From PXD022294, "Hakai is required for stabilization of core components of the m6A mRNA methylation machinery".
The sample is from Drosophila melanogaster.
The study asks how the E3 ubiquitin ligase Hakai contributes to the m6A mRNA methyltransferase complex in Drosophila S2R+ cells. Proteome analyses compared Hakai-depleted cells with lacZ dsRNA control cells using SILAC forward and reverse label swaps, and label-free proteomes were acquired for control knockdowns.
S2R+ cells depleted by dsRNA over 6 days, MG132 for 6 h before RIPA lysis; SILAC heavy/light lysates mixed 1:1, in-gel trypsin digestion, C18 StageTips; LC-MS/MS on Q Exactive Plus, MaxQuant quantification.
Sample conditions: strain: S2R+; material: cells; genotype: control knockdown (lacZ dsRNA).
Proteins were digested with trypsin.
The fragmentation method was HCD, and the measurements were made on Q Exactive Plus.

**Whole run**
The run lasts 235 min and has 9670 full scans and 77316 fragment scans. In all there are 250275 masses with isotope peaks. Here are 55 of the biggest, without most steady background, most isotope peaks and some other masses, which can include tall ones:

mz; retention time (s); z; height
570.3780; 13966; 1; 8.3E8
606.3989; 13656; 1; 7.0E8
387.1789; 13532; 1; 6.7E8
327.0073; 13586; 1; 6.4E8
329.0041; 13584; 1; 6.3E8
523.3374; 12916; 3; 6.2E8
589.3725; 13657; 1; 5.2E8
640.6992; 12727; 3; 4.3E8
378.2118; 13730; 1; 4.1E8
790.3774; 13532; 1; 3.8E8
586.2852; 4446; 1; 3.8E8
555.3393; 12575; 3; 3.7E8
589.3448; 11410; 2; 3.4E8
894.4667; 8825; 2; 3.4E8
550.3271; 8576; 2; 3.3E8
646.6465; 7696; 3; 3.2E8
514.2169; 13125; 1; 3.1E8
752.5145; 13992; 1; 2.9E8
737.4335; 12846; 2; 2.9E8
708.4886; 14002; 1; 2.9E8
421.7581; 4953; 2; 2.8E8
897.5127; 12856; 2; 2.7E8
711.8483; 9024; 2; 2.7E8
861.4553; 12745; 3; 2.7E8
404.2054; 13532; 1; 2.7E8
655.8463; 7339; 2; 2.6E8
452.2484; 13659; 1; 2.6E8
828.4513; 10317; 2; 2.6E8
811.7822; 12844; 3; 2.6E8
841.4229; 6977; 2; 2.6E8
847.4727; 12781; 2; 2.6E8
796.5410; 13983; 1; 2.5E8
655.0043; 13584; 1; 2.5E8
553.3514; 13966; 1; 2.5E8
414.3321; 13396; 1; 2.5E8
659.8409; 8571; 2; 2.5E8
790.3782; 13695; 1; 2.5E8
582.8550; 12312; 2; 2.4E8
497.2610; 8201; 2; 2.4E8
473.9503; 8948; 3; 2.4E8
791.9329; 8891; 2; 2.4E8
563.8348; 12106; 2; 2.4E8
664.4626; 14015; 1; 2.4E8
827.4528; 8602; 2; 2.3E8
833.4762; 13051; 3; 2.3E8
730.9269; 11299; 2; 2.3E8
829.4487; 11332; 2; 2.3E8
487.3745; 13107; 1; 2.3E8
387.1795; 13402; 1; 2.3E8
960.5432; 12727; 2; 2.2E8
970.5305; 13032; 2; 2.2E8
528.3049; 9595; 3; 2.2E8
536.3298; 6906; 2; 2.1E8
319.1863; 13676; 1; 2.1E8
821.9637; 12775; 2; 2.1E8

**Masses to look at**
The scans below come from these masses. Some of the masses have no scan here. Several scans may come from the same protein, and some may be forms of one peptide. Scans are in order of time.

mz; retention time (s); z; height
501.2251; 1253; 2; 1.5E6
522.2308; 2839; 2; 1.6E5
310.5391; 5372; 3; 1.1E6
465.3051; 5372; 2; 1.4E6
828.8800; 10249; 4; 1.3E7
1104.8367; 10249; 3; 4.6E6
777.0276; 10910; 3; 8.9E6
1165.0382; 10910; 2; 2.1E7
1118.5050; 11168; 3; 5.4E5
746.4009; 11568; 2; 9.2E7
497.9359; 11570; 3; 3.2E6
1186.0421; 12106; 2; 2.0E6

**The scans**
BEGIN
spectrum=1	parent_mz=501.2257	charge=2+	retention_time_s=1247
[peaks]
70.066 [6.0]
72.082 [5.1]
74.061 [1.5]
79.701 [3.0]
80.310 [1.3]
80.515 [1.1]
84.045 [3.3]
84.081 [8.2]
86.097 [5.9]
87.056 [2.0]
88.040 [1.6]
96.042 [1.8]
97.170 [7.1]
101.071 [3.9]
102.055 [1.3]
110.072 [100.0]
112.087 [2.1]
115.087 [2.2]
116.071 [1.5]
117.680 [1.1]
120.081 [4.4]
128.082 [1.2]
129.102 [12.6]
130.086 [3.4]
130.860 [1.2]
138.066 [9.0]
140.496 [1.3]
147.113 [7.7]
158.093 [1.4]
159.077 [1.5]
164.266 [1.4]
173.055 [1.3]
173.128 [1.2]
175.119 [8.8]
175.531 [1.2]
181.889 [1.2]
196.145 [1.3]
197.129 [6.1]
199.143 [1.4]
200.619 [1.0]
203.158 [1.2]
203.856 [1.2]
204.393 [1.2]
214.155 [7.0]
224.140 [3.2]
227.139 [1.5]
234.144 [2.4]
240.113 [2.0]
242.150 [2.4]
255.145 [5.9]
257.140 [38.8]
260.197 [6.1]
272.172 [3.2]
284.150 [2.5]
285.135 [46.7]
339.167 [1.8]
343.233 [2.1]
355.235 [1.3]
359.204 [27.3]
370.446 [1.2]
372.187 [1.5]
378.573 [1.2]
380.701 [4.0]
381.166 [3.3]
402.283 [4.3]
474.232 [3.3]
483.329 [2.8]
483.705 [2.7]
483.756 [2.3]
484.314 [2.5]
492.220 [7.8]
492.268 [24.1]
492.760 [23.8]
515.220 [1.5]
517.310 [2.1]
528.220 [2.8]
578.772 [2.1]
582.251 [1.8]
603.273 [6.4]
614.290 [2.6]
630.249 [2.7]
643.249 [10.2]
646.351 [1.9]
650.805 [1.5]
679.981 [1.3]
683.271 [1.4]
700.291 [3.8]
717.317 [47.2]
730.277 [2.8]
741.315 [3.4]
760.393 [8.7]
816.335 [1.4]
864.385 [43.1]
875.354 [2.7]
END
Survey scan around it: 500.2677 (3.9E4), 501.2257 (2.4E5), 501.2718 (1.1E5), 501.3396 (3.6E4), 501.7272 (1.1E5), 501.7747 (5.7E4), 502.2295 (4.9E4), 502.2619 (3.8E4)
Peak identities:
175.119	y1 +R
272.172	y2 +P
359.204	y3 +S
474.232	y4 +D
603.273	y5 +E
717.317	y6 +N
864.385	y7 +F
285.135	b2 +HF
528.220	b4 +NE
643.249	b5 +D
730.277	b6 +S
158.093	y1-NH3
255.145	y2-NH3
700.291	y6-NH3
381.166	b3-H2O
257.140	a2
492.220	parent-H2O++
70.066	immonium P
84.045	immonium E-H2O
87.056	immonium N
88.040	immonium D
102.055	immonium E
110.072	immonium H
112.087	immonium R-NH3
120.081	immonium F
Potential peptides:
  HFNEDSPR: 99%
Source protein: Serine/threonine-protein phosphatase 4 regulatory subunit 2 (PPP4R2r, Q9W2U4)

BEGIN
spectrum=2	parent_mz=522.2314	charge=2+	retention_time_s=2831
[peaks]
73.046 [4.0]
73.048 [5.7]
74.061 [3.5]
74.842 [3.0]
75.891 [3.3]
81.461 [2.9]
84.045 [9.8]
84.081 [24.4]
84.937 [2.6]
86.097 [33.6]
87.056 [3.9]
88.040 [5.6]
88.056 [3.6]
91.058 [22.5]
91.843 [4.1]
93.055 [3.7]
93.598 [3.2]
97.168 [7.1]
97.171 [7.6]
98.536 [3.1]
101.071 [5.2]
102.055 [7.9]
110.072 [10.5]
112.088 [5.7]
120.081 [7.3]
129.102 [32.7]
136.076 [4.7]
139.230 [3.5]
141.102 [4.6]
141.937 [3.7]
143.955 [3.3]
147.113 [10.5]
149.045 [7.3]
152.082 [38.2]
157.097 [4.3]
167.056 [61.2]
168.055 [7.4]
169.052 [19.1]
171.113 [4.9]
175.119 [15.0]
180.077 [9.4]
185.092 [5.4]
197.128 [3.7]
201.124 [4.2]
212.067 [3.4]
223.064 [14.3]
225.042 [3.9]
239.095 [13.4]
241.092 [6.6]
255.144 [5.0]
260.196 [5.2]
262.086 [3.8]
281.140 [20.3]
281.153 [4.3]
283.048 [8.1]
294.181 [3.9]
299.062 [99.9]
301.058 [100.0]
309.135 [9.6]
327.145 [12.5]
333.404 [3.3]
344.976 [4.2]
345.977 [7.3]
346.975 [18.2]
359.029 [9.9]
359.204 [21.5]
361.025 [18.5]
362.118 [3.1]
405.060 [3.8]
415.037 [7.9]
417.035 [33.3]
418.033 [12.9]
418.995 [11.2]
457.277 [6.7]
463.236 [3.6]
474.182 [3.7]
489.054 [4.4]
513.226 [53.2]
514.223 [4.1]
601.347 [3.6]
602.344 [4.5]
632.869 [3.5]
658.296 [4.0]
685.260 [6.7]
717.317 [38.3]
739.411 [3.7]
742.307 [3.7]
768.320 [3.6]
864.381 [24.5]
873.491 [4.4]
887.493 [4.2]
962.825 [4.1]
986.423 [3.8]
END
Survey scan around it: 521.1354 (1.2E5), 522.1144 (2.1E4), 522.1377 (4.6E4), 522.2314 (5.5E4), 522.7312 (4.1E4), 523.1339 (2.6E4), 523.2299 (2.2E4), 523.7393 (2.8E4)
Relative to scan 1, the neutral mass is about 42.01 Da heavier. Recurring here: that scan's y1, y3, y6 and y7. Moved by the same mass: scan 1's b2 to 327.145, b5 to 685.260.
Peak identities:
175.119	y1 +R
359.204	y3 +SP
717.317	y6 +NED
864.381	y7 +F
180.077	b1 +[+42.0106]-H
327.145	b2 +F
685.260	b5 +NED
255.144	y2-NH3
309.135	b2-H2O
152.082	a1
513.226	parent-H2O++
84.045	immonium E-H2O
87.056	immonium N
88.040	immonium D
102.055	immonium E
110.072	immonium H
112.088	immonium R-NH3
120.081	immonium F
Potential peptides:
  [+42.0106]-HFNEDSPR: 80%
Source protein: Serine/threonine-protein phosphatase 4 regulatory subunit 2 (PPP4R2r, Q9W2U4), if the peptide is right

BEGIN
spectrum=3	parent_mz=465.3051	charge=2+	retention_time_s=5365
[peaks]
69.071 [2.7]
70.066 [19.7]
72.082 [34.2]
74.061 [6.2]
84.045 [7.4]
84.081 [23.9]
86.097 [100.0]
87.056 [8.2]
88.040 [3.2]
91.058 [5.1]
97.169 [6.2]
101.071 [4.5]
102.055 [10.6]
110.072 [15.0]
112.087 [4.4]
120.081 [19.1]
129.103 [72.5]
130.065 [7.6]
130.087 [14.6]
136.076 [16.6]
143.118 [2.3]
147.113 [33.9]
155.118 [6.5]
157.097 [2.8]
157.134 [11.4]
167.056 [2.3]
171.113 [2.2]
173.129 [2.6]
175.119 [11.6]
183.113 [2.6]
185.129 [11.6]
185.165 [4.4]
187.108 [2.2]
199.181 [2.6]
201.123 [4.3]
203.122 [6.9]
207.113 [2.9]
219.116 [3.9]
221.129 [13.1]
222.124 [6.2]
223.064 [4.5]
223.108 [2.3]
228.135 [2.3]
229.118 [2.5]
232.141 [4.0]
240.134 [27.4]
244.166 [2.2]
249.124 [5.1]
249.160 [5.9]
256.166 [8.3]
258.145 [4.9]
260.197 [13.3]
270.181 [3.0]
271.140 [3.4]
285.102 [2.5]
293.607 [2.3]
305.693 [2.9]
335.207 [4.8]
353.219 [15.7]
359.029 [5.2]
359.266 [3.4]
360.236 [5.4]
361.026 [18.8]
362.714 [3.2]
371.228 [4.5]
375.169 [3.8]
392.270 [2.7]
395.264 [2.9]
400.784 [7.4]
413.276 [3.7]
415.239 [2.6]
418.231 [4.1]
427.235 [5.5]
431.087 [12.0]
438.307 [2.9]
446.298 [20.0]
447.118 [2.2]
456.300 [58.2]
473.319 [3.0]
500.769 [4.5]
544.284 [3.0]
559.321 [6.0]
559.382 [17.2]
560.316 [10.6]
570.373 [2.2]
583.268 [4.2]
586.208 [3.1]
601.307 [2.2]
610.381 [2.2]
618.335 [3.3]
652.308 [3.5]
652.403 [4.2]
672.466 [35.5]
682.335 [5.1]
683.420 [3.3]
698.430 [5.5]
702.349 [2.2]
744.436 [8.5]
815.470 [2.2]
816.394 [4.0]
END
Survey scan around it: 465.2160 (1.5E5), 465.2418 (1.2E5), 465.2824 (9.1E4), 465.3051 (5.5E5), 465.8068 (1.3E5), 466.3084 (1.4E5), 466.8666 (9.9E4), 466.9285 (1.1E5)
Peak identities:
147.113	y1 +K
260.197	y2 +I
359.266	y3 +V
446.298	y4 +S
559.382	y5 +L
672.466	y6 +L
400.784	y7++ +K
258.145	b2 +EK
371.228	b3 +L
129.103	y1-H2O
130.087	y1-NH3
392.270	y7-NH3++
240.134	b2-H2O
353.219	b3-H2O
652.403	b6-H2O
102.055	a1
456.300	parent-H2O++
173.129	int(LS-CO)
183.113	int(LS-H2O)
187.108	int(SV)
201.123	int(LS)
413.276	int(LLSV)
72.082	immonium V
84.045	immonium E-H2O
84.081	immonium K-NH3
86.097	immonium L/I
Potential peptides:
  EKLLSVIK: 99%
Source protein: Serine/threonine-protein phosphatase 4 regulatory subunit 2 (PPP4R2r, Q9W2U4)

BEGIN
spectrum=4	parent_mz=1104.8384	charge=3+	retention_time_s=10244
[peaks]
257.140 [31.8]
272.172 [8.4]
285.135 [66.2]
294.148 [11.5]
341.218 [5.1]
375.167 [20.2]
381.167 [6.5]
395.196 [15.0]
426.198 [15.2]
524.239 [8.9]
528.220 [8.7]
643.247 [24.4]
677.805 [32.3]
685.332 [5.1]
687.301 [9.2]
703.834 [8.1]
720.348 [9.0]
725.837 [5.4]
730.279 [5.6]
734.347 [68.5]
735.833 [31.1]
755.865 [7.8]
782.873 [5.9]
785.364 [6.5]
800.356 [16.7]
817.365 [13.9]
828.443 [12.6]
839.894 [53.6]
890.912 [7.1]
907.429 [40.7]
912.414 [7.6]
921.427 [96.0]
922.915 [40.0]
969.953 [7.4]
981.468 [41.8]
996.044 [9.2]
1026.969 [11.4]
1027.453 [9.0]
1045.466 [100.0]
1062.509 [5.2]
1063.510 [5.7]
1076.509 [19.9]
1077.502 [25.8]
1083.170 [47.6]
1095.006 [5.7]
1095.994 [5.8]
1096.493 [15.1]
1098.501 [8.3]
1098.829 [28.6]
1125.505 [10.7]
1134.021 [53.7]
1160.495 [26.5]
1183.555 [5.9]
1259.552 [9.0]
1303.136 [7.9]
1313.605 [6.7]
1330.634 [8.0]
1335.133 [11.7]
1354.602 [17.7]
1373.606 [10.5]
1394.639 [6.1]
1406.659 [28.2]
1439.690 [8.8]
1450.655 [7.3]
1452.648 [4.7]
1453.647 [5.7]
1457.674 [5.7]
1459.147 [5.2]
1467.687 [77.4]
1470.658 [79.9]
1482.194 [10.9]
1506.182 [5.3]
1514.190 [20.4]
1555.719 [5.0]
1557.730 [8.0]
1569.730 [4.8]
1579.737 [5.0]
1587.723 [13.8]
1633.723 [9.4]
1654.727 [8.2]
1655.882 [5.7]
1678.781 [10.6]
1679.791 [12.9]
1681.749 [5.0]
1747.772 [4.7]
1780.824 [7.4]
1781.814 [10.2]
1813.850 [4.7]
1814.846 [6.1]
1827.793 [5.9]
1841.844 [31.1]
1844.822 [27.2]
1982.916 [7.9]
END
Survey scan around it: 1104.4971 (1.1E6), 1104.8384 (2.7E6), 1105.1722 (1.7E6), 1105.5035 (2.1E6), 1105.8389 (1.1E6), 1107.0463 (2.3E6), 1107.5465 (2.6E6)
Peak identities:
294.148	y2 +M[+15.9949]K
395.196	y3 +T
524.239	y4 +E
687.301	y5 +Y
1045.466	y8 +PFN
1160.495	y9 +D
1259.552	y10 +V
1373.606	y11 +N
1470.658	y12 +P
735.833	y12++
1633.723	y13 +Y
817.365	y13++
1747.772	y14 +N
1844.822	y15 +P
922.915	y15++
1335.133	y22++
1514.190	y25++ +NED
1587.723	y26++ +F
285.135	b2 +HF
528.220	b4 +NE
643.247	b5 +D
730.279	b6 +S
1354.602	b11
677.805	b11++
1467.687	b12 +I
734.347	b12++
782.873	b13++ +P
1678.781	b14 +N
839.894	b14++
1841.844	b15 +Y
921.427	b15++
969.953	b16++ +P
1026.969	b17++ +N
1076.509	b18++ +V
1134.021	b19++ +D
1394.639	b23++
1459.147	b24++ +E
981.468	y8-CH4SO
1027.453	y8-H2O
1096.493	y9-CH4SO
1406.659	y12-CH4SO
1452.648	y12-H2O
703.834	y12-CH4SO++
1569.730	y13-CH4SO
785.364	y13-CH4SO++
1780.824	y15-CH4SO
1827.793	y15-NH3
890.912	y15-CH4SO++
1303.136	y22-CH4SO++
1482.194	y25-CH4SO++
1555.719	y26-CH4SO++
381.167	b3-H2O
1450.655	b12-NH3
725.837	b12-NH3++
912.414	b15-H2O++
1125.505	b19-NH3++
257.140	a2
1439.690	a12
1813.850	a15
1083.170	parent-CH4SO+++
1098.501	parent-H2O+++
1098.829	parent-NH3+++
375.167	int(PNY)
426.198	int(PNVD)
685.332	int(PNYPNV)
1453.647	y12-H2O 13C
1679.791	b14 13C
1781.814	y15-CH4SO 13C
1814.846	a15 13C
Potential peptides:
  HFNEDSPRLEEIPNYPNVDPFNYETM[+15.9949]K picked at isotope +1: 99%
Source protein: Serine/threonine-protein phosphatase 4 regulatory subunit 2 (PPP4R2r, Q9W2U4)

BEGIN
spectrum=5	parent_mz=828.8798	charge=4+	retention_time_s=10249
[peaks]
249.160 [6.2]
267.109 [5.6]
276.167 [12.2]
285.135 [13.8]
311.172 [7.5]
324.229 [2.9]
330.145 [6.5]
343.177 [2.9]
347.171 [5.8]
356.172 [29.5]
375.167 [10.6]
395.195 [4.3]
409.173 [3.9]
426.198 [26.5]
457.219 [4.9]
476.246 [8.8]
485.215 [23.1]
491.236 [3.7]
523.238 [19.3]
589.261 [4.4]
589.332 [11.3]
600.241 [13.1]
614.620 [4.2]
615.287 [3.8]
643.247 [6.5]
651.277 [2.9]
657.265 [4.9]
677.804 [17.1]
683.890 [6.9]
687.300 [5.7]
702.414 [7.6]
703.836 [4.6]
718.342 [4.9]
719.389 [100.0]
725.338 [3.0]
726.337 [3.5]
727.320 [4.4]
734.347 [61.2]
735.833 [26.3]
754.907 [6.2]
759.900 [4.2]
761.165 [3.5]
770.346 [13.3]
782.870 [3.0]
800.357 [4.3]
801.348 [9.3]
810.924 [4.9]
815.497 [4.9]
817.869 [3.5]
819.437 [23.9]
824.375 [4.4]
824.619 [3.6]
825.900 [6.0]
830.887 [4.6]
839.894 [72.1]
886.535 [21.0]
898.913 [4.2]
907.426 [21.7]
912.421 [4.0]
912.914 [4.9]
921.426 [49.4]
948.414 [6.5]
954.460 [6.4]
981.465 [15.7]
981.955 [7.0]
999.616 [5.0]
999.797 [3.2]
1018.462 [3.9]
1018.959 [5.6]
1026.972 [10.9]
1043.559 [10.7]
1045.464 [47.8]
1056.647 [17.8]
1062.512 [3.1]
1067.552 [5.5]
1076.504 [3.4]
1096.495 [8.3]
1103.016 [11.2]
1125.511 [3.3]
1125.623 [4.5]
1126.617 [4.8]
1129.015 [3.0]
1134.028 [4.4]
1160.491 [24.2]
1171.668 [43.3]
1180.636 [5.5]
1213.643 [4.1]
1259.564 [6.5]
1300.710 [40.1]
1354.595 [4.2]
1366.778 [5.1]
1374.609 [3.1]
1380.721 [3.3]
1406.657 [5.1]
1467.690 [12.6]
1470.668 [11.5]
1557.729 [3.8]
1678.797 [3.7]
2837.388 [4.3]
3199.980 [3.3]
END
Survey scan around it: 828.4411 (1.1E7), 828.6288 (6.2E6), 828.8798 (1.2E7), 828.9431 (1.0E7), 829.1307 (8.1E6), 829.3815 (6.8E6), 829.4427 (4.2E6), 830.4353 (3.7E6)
Peak identities:
395.195	y3 +TM[+15.9949]K
687.300	y5 +YE
801.348	y6 +N
948.414	y7 +F
1045.464	y8 +P
523.238	y8++
1160.491	y9 +D
1259.564	y10 +V
1470.668	y12 +PN
735.833	y12++
285.135	b2 +HF
643.247	b5 +NED
1354.595	b11
677.804	b11++
1467.690	b12 +I
734.347	b12++
782.870	b13++ +P
1678.797	b14 +N
839.894	b14++
921.426	b15++ +Y
614.620	b15+++
1026.972	b17++ +PN
1076.504	b18++ +V
1134.028	b19++ +D
981.465	y8-CH4SO
491.236	y8-CH4SO++
1096.495	y9-CH4SO
1406.657	y12-CH4SO
703.836	y12-CH4SO++
727.320	y12-NH3++
725.338	b12-H2O++
830.887	b14-H2O++
912.421	b15-H2O++
912.914	b15-NH3++
1018.462	b17-NH3++
1125.511	b19-NH3++
824.375	parent-NH3++++
311.172	int(PNV)
375.167	int(PNY)
426.198	int(PNVD)
651.277	int(PFNYE)
824.619	parent-NH3++++ 13C
1018.959	b17-NH3++ 13C
Potential peptides:
  HFNEDSPRLEEIPNYPNVDPFNYETM[+15.9949]K picked at isotope +1: 99%
Source protein: Serine/threonine-protein phosphatase 4 regulatory subunit 2 (PPP4R2r, Q9W2U4)

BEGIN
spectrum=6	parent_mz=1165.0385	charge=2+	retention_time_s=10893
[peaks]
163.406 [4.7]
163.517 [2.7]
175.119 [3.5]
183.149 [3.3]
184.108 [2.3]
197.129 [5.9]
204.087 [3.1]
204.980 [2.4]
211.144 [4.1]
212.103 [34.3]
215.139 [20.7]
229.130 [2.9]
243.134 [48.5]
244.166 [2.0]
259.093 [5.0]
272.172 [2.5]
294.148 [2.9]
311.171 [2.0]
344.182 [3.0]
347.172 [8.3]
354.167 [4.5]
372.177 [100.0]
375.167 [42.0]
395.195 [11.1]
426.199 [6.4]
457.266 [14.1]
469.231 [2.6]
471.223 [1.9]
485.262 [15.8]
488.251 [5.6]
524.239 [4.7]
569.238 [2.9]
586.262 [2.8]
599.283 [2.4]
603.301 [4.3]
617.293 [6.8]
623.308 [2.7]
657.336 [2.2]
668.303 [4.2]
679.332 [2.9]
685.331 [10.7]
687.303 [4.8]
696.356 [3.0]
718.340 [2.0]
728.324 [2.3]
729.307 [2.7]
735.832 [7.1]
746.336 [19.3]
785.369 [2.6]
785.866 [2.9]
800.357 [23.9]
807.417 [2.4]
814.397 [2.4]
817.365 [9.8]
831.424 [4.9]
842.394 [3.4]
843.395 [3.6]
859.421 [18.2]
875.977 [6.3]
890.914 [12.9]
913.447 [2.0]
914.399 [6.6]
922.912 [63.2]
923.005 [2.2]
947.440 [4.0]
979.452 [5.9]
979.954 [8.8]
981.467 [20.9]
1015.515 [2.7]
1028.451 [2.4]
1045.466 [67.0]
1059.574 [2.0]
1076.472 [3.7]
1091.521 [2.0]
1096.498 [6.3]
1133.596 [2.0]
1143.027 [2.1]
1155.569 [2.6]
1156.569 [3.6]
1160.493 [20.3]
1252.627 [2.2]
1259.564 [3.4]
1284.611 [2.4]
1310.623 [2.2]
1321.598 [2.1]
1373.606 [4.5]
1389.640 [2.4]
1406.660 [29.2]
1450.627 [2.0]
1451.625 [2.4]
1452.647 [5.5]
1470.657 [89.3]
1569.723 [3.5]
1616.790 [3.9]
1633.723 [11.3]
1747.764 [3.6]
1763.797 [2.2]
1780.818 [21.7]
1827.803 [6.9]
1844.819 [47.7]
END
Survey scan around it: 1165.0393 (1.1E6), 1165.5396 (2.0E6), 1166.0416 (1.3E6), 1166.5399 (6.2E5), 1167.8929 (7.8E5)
Peak identities:
294.148	y2 +M[+15.9949]K
395.195	y3 +T
524.239	y4 +E
687.303	y5 +Y
1045.466	y8 +PFN
1160.493	y9 +D
1259.564	y10 +V
1373.606	y11 +N
1470.657	y12 +P
735.832	y12++
1633.723	y13 +Y
817.365	y13++
1747.764	y14 +N
1844.819	y15 +P
922.912	y15++
979.452	y16++ +I
243.134	b2 +LE
372.177	b3 +E
485.262	b4 +I
696.356	b6 +PN
859.421	b7 +Y
1284.611	b11
623.308	y5-CH4SO
981.467	y8-CH4SO
1096.498	y9-CH4SO
1406.660	y12-CH4SO
1452.647	y12-H2O
1569.723	y13-CH4SO
785.369	y13-CH4SO++
1780.818	y15-CH4SO
1827.803	y15-NH3
890.914	y15-CH4SO++
914.399	y15-NH3++
354.167	b3-H2O
679.332	b6-NH3
842.394	b7-NH3
215.139	a2
344.182	a3
457.266	a4
831.424	a7
183.149	int(IP-CO)
184.108	int(PN-CO)
211.144	int(IP)
212.103	int(PN)
259.093	int(EE)
311.171	int(PNV)
375.167	int(PNY)
426.199	int(PNVD)
469.231	int(EEIP)
488.251	int(IPNY)
586.262	int(PNYPN)
685.331	int(PNYPNV)
785.866	y13-CH4SO++ 13C
843.395	b7-NH3 13C
979.954	y16++ 13C
Potential peptides:
  LEEIPNYPNVDPFNYETM[+15.9949]K: 99%
Source protein: Serine/threonine-protein phosphatase 4 regulatory subunit 2 (PPP4R2r, Q9W2U4)

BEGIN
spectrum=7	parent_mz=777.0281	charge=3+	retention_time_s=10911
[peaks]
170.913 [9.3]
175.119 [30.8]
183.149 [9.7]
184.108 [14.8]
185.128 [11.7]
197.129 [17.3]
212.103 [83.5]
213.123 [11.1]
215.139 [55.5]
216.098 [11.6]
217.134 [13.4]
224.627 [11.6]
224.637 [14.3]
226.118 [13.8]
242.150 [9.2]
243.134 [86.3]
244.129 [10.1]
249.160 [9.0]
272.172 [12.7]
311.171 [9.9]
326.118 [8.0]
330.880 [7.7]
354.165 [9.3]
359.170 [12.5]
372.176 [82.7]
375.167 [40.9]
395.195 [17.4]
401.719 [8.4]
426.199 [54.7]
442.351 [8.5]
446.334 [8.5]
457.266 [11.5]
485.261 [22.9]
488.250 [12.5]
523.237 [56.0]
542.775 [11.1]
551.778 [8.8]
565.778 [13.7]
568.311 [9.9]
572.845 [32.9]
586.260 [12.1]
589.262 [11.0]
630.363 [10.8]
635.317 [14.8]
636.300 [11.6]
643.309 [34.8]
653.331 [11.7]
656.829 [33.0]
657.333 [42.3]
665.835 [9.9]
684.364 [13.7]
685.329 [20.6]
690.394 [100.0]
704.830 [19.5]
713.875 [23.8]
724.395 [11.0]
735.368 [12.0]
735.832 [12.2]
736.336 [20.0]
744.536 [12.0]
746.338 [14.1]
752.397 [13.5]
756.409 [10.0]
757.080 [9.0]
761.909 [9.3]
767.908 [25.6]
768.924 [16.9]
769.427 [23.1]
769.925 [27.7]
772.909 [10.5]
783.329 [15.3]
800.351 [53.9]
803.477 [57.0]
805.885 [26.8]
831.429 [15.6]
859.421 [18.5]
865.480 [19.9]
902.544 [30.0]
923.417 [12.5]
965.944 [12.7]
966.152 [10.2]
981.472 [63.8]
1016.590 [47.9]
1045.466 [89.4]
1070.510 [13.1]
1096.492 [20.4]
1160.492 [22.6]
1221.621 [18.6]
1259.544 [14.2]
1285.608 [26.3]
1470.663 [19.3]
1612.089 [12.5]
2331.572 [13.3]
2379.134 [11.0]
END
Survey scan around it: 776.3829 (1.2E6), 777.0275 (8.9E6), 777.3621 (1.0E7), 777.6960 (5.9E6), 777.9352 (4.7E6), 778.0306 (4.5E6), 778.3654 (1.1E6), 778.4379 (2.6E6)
The same neutral mass as scan 6, at another charge and at about the same time. Shared peaks include that scan's b3, b4, b7, y3, y8, y9, y12 and y12++.
Peak identities:
395.195	y3 +TM[+15.9949]K
1045.466	y8
523.237	y8++
1160.492	y9 +D
1470.663	y12 +PNV
735.832	y12++
243.134	b2 +LE
372.176	b3 +E
485.261	b4 +I
859.421	b7 +PNY
1070.510	b9 +PN
783.329	y6-H2O
981.472	y8-CH4SO
1096.492	y9-CH4SO
354.165	b3-H2O
215.139	a2
457.266	a4
831.429	a7
311.171	int(PNV)
359.170	int(PFN)
375.167	int(PNY)
426.199	int(PNVD)
488.250	int(IPNY)
586.260	int(PNYPN)
685.329	int(PNYPNV)
736.336	y12++ 13C
Potential peptides:
  LEEIPNYPNVDPFNYETM[+15.9949]K: 90%
Source protein: Serine/threonine-protein phosphatase 4 regulatory subunit 2 (PPP4R2r, Q9W2U4)

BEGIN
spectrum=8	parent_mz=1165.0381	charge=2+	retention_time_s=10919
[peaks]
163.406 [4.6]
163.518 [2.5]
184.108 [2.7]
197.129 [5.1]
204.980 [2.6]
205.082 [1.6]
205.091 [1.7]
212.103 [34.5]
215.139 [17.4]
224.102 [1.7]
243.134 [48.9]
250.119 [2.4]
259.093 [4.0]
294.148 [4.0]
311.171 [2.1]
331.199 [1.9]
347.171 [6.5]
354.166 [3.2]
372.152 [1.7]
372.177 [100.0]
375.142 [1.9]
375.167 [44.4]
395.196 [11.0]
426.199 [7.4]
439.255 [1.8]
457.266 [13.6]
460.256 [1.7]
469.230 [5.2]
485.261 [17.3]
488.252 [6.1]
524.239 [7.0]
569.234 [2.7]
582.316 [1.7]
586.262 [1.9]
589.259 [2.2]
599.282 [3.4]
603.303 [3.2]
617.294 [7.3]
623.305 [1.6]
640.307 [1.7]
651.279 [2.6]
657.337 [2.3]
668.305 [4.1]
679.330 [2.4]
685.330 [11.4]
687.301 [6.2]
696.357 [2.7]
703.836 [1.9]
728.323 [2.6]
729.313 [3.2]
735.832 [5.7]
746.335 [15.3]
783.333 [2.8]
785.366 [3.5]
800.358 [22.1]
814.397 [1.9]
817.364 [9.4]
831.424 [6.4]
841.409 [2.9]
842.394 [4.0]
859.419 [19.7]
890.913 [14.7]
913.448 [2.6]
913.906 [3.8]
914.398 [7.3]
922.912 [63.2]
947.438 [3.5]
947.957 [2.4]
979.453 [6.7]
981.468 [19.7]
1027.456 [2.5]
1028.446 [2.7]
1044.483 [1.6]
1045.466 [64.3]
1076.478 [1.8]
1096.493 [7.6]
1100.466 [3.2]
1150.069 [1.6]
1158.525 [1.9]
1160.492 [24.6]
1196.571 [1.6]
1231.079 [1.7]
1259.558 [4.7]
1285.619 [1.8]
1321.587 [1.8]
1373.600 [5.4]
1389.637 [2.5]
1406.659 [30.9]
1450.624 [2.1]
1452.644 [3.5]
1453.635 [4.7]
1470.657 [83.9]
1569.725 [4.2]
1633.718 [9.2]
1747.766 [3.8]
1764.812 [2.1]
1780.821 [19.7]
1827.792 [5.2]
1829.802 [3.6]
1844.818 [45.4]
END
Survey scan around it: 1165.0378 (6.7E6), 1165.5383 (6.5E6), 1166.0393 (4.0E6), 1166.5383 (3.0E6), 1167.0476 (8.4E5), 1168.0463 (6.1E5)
Same precursor as scan 6 and at about the same time. Recurring here: that scan's y12, y12++, y13, y13++, y14, y15, y15++ and y16++.
Peak identities:
294.148	y2 +M[+15.9949]K
395.196	y3 +T
524.239	y4 +E
687.301	y5 +Y
1045.466	y8 +PFN
1160.492	y9 +D
1259.558	y10 +V
1373.600	y11 +N
1470.657	y12 +P
735.832	y12++
1633.718	y13 +Y
817.364	y13++
1747.766	y14 +N
1844.818	y15 +P
922.912	y15++
979.453	y16++ +I
243.134	b2 +LE
372.177	b3 +E
485.261	b4 +I
582.316	b5 +P
696.357	b6 +N
859.419	b7 +Y
331.199	y3-CH4SO
623.305	y5-CH4SO
783.333	y6-H2O
981.468	y8-CH4SO
1027.456	y8-H2O
1028.446	y8-NH3
1096.493	y9-CH4SO
1406.659	y12-CH4SO
1452.644	y12-H2O
1453.635	y12-NH3
703.836	y12-CH4SO++
1569.725	y13-CH4SO
785.366	y13-CH4SO++
1780.821	y15-CH4SO
1827.792	y15-NH3
890.913	y15-CH4SO++
913.906	y15-H2O++
914.398	y15-NH3++
354.166	b3-H2O
679.330	b6-NH3
841.409	b7-H2O
842.394	b7-NH3
215.139	a2
457.266	a4
831.424	a7
184.108	int(PN-CO)
212.103	int(PN)
259.093	int(EE)
311.171	int(PNV)
375.167	int(PNY)
426.199	int(PNVD)
469.230	int(EEIP)
488.252	int(IPNY)
586.262	int(PNYPN)
651.279	int(PFNYE)
685.330	int(PNYPNV)
Potential peptides:
  LEEIPNYPNVDPFNYETM[+15.9949]K: 99%
Source protein: Serine/threonine-protein phosphatase 4 regulatory subunit 2 (PPP4R2r, Q9W2U4)

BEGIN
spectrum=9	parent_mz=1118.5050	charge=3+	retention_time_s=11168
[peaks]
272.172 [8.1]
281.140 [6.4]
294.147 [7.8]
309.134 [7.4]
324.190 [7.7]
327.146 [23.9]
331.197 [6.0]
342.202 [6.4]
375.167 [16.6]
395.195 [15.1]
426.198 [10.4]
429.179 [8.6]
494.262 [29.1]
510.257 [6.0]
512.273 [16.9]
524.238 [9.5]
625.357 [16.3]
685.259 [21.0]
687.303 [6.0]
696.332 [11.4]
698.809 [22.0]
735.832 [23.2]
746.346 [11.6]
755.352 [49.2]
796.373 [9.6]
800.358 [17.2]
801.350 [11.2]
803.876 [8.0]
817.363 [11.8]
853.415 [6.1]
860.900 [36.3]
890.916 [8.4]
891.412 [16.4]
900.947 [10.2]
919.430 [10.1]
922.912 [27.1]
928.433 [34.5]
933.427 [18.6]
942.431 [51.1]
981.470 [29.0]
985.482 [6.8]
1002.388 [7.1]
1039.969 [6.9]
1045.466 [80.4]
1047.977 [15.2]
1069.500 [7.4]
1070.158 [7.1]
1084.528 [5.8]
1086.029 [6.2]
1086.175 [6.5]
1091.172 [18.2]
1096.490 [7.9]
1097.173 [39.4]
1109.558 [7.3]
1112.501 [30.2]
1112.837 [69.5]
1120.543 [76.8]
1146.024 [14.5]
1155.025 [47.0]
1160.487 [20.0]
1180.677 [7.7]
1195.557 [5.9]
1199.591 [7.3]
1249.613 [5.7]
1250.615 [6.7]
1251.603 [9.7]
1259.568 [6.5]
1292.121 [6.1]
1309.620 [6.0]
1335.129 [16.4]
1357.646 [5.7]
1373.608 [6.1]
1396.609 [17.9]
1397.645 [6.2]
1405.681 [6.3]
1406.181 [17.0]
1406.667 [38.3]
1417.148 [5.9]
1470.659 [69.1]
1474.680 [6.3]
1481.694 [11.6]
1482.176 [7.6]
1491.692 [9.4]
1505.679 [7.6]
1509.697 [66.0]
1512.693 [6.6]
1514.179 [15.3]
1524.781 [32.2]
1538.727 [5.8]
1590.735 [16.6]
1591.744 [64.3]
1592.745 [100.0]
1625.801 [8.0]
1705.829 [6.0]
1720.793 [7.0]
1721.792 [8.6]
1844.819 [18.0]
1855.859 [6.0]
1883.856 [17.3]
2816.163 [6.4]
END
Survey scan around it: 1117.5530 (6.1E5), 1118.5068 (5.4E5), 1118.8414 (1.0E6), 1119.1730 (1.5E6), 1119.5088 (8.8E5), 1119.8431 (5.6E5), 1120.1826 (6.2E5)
Peak identities:
294.147	y2 +M[+15.9949]K
395.195	y3 +T
524.238	y4 +E
687.303	y5 +Y
801.350	y6 +N
1045.466	y8 +PF
1160.487	y9 +D
1259.568	y10 +V
1373.608	y11 +N
1470.659	y12 +P
735.832	y12++
817.363	y13++ +Y
1844.819	y15 +PN
922.912	y15++
1335.129	y22++
1514.179	y25++ +NED
327.146	b2 +[+42.0106]-HF
685.259	b5 +NED
1396.609	b11
698.809	b11++
1509.697	b12 +I
755.352	b12++
803.876	b13++ +P
1720.793	b14 +N
860.900	b14++
1883.856	b15 +Y
942.431	b15++
1047.977	b17++ +PN
1155.025	b19++ +VD
331.197	y3-CH4SO
981.470	y8-CH4SO
1096.490	y9-CH4SO
1195.557	y10-CH4SO
1406.667	y12-CH4SO
890.916	y15-CH4SO++
1505.679	y25-NH3++
309.134	b2-H2O
1491.692	b12-H2O
746.346	b12-H2O++
933.427	b15-H2O++
1146.024	b19-H2O++
1481.694	a12
1855.859	a15
1097.173	parent-CH4SO+++
1112.501	parent-H2O+++
1112.837	parent-NH3+++
375.167	int(PNY)
426.198	int(PNVD)
891.412	y15-CH4SO++ 13C
1721.792	b14 13C
Potential peptides:
  [+42.0106]-HFNEDSPRLEEIPNYPNVDPFNYETM[+15.9949]K: 50%
Source protein: Serine/threonine-protein phosphatase 4 regulatory subunit 2 (PPP4R2r, Q9W2U4), if the peptide is right

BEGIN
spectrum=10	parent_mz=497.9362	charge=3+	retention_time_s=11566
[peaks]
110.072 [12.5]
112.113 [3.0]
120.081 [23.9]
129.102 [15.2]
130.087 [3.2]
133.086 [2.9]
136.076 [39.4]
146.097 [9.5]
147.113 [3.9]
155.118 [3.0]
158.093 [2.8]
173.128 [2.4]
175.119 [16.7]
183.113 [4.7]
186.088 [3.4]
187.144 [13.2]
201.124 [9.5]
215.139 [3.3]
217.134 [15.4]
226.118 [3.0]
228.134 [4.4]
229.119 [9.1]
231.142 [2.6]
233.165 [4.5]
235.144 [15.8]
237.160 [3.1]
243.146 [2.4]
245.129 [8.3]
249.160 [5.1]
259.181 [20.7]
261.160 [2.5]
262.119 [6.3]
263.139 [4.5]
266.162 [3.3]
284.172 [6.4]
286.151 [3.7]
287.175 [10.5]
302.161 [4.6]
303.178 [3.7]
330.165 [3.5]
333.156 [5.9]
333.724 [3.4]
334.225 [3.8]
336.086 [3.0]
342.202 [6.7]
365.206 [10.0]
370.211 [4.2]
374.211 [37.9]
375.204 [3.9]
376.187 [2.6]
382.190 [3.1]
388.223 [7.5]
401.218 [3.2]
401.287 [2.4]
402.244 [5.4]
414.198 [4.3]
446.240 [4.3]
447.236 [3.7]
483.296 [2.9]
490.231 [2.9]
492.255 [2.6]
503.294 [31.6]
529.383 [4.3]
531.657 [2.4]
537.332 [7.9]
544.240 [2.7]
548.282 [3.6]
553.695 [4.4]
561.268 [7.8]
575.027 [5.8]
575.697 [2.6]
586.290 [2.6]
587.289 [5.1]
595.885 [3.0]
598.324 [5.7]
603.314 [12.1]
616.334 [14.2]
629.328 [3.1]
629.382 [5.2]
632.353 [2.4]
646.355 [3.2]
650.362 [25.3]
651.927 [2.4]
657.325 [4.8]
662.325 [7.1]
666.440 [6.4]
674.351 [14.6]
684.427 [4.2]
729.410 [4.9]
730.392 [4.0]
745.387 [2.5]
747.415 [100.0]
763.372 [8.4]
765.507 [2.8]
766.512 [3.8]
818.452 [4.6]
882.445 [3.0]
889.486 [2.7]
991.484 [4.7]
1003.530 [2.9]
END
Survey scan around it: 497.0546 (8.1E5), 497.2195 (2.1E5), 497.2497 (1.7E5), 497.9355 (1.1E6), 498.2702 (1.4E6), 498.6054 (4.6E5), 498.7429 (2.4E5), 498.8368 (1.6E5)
Peak identities:
175.119	y1 +R
303.178	y2 +Q
402.244	y3 +V
503.294	y4 +T
650.362	y5 +F
747.415	y6 +P
374.211	y6++
818.452	y7 +A
889.486	y8 +A
1003.530	y9 +N
229.119	b2 +LD
342.202	b3 +L
603.314	b5 +FN
674.351	b6 +A
745.387	b7 +A
158.093	y1-NH3
286.151	y2-NH3
243.146	y4-H2O++
729.410	y6-H2O
730.392	y6-NH3
365.206	y6-H2O++
401.218	y7-NH3++
586.290	b5-NH3
657.325	b6-NH3
201.124	a2
646.355	a6
186.088	int(NA)
217.134	int(PF-CO)
228.134	int(VQ)
233.165	int(LF-CO)
245.129	int(PF)
261.160	int(LF)
262.119	int(FN)
333.156	int(FNA)
375.204	int(LFN)
376.187	int(DLF)
446.240	int(LFNA)
490.231	int(DLFN)
120.081	immonium F
Potential peptides:
  LDLFNAAPFTVQR: 99%
Source protein: Serine/threonine-protein phosphatase 4 regulatory subunit 2 (PPP4R2r, Q9W2U4)

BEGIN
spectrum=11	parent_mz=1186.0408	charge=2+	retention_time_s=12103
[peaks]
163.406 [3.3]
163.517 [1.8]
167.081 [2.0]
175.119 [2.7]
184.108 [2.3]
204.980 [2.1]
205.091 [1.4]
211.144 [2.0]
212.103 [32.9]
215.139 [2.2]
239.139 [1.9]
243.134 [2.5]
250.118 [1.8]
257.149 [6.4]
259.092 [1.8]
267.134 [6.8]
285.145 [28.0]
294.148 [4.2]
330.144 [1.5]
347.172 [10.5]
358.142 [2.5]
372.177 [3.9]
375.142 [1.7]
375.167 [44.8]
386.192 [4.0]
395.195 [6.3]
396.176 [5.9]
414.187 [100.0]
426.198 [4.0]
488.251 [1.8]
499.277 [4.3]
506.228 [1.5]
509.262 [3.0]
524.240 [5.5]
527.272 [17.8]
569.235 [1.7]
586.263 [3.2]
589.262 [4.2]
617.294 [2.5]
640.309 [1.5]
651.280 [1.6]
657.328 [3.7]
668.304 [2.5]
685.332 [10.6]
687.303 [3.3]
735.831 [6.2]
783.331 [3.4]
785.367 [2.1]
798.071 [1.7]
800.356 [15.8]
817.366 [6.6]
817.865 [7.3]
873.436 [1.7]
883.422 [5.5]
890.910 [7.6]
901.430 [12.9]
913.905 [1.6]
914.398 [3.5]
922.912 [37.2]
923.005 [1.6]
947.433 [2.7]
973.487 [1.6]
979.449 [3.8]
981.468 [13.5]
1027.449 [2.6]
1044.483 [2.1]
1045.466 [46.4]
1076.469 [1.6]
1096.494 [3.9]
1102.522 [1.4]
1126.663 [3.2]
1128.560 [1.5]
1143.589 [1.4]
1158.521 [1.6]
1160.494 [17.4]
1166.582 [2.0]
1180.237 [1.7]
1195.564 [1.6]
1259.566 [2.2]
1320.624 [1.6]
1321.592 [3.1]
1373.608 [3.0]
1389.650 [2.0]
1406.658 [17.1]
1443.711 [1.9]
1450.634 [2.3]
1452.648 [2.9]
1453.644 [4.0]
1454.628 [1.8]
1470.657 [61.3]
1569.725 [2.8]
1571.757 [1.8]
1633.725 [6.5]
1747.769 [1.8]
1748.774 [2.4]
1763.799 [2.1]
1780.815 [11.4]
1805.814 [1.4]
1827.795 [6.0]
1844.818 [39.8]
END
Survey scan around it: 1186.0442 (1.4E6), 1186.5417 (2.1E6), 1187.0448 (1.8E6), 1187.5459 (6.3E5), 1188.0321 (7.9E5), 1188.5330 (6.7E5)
Compared with scan 7, the neutral mass is about 42.00 Da heavier. Recurring here: scan 7's y3, y8, y9, y12 and y12++. Shifted by that mass: that scan's b2 to 285.145, b3 to 414.187, b4 to 527.272, b7 to 901.430.
Peak identities:
294.148	y2 +M[+15.9949]K
395.195	y3 +T
524.240	y4 +E
687.303	y5 +Y
1045.466	y8 +PFN
1160.494	y9 +D
1259.566	y10 +V
1373.608	y11 +N
1470.657	y12 +P
735.831	y12++
1633.725	y13 +Y
817.366	y13++
1747.769	y14 +N
1844.818	y15 +P
922.912	y15++
979.449	y16++ +I
285.145	b2 +[+42.0106]-LE
414.187	b3 +E
527.272	b4 +I
901.430	b7 +PNY
506.228	y4-H2O
783.331	y6-H2O
981.468	y8-CH4SO
1027.449	y8-H2O
1096.494	y9-CH4SO
1195.564	y10-CH4SO
1452.648	y12-H2O
1453.644	y12-NH3
1569.725	y13-CH4SO
785.367	y13-CH4SO++
1780.815	y15-CH4SO
1827.795	y15-NH3
890.910	y15-CH4SO++
913.905	y15-H2O++
914.398	y15-NH3++
267.134	b2-H2O
396.176	b3-H2O
509.262	b4-H2O
883.422	b7-H2O
1406.658	b12-NH3
257.149	a2
386.192	a3
499.277	a4
873.436	a7
184.108	int(PN-CO)
211.144	int(IP)
212.103	int(PN)
215.139	int(EI-CO)
243.134	int(EI)
259.092	int(EE)
372.177	int(EEI)
375.167	int(PNY)
426.198	int(PNVD)
488.251	int(IPNY)
586.263	int(PNYPN)
651.280	int(PFNYE)
685.332	int(PNYPNV)
817.865	y13++ 13C
1748.774	y14 13C
Potential peptides:
  [+42.0106]-LEEIPNYPNVDPFNYETM[+15.9949]K: 80%
Source protein: Serine/threonine-protein phosphatase 4 regulatory subunit 2 (PPP4R2r, Q9W2U4), if the peptide is right

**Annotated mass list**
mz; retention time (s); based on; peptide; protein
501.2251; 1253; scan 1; HFNEDSPR; PPP4R2r
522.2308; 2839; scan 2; [+42.0106]-HFNEDSPR (uncertain); PPP4R2r, if the peptide is right
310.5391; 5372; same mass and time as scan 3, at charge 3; EKLLSVIK; PPP4R2r
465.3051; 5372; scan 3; EKLLSVIK; PPP4R2r
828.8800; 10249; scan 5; HFNEDSPRLEEIPNYPNVDPFNYETM[+15.9949]K picked at isotope +1; PPP4R2r
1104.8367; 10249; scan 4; HFNEDSPRLEEIPNYPNVDPFNYETM[+15.9949]K picked at isotope +1; PPP4R2r
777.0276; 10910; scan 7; LEEIPNYPNVDPFNYETM[+15.9949]K; PPP4R2r
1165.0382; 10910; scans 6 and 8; LEEIPNYPNVDPFNYETM[+15.9949]K; PPP4R2r
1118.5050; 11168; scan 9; [+42.0106]-HFNEDSPRLEEIPNYPNVDPFNYETM[+15.9949]K (only a guess); PPP4R2r, if the peptide is right
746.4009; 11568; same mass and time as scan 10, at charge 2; LDLFNAAPFTVQR; PPP4R2r
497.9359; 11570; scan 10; LDLFNAAPFTVQR; PPP4R2r
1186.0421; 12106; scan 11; [+42.0106]-LEEIPNYPNVDPFNYETM[+15.9949]K (uncertain); PPP4R2r, if the peptide is right

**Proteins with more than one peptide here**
- Scans 1, 3, 4, 5, 6, 7, 8 and 10: 5 peptides of Serine/threonine-protein phosphatase 4 regulatory subunit 2 (PPP4R2r, Q9W2U4). These scans cover residues 55-89 and 96-108 of its 609 residues. Scans 2, 9 and 11 may belong here too.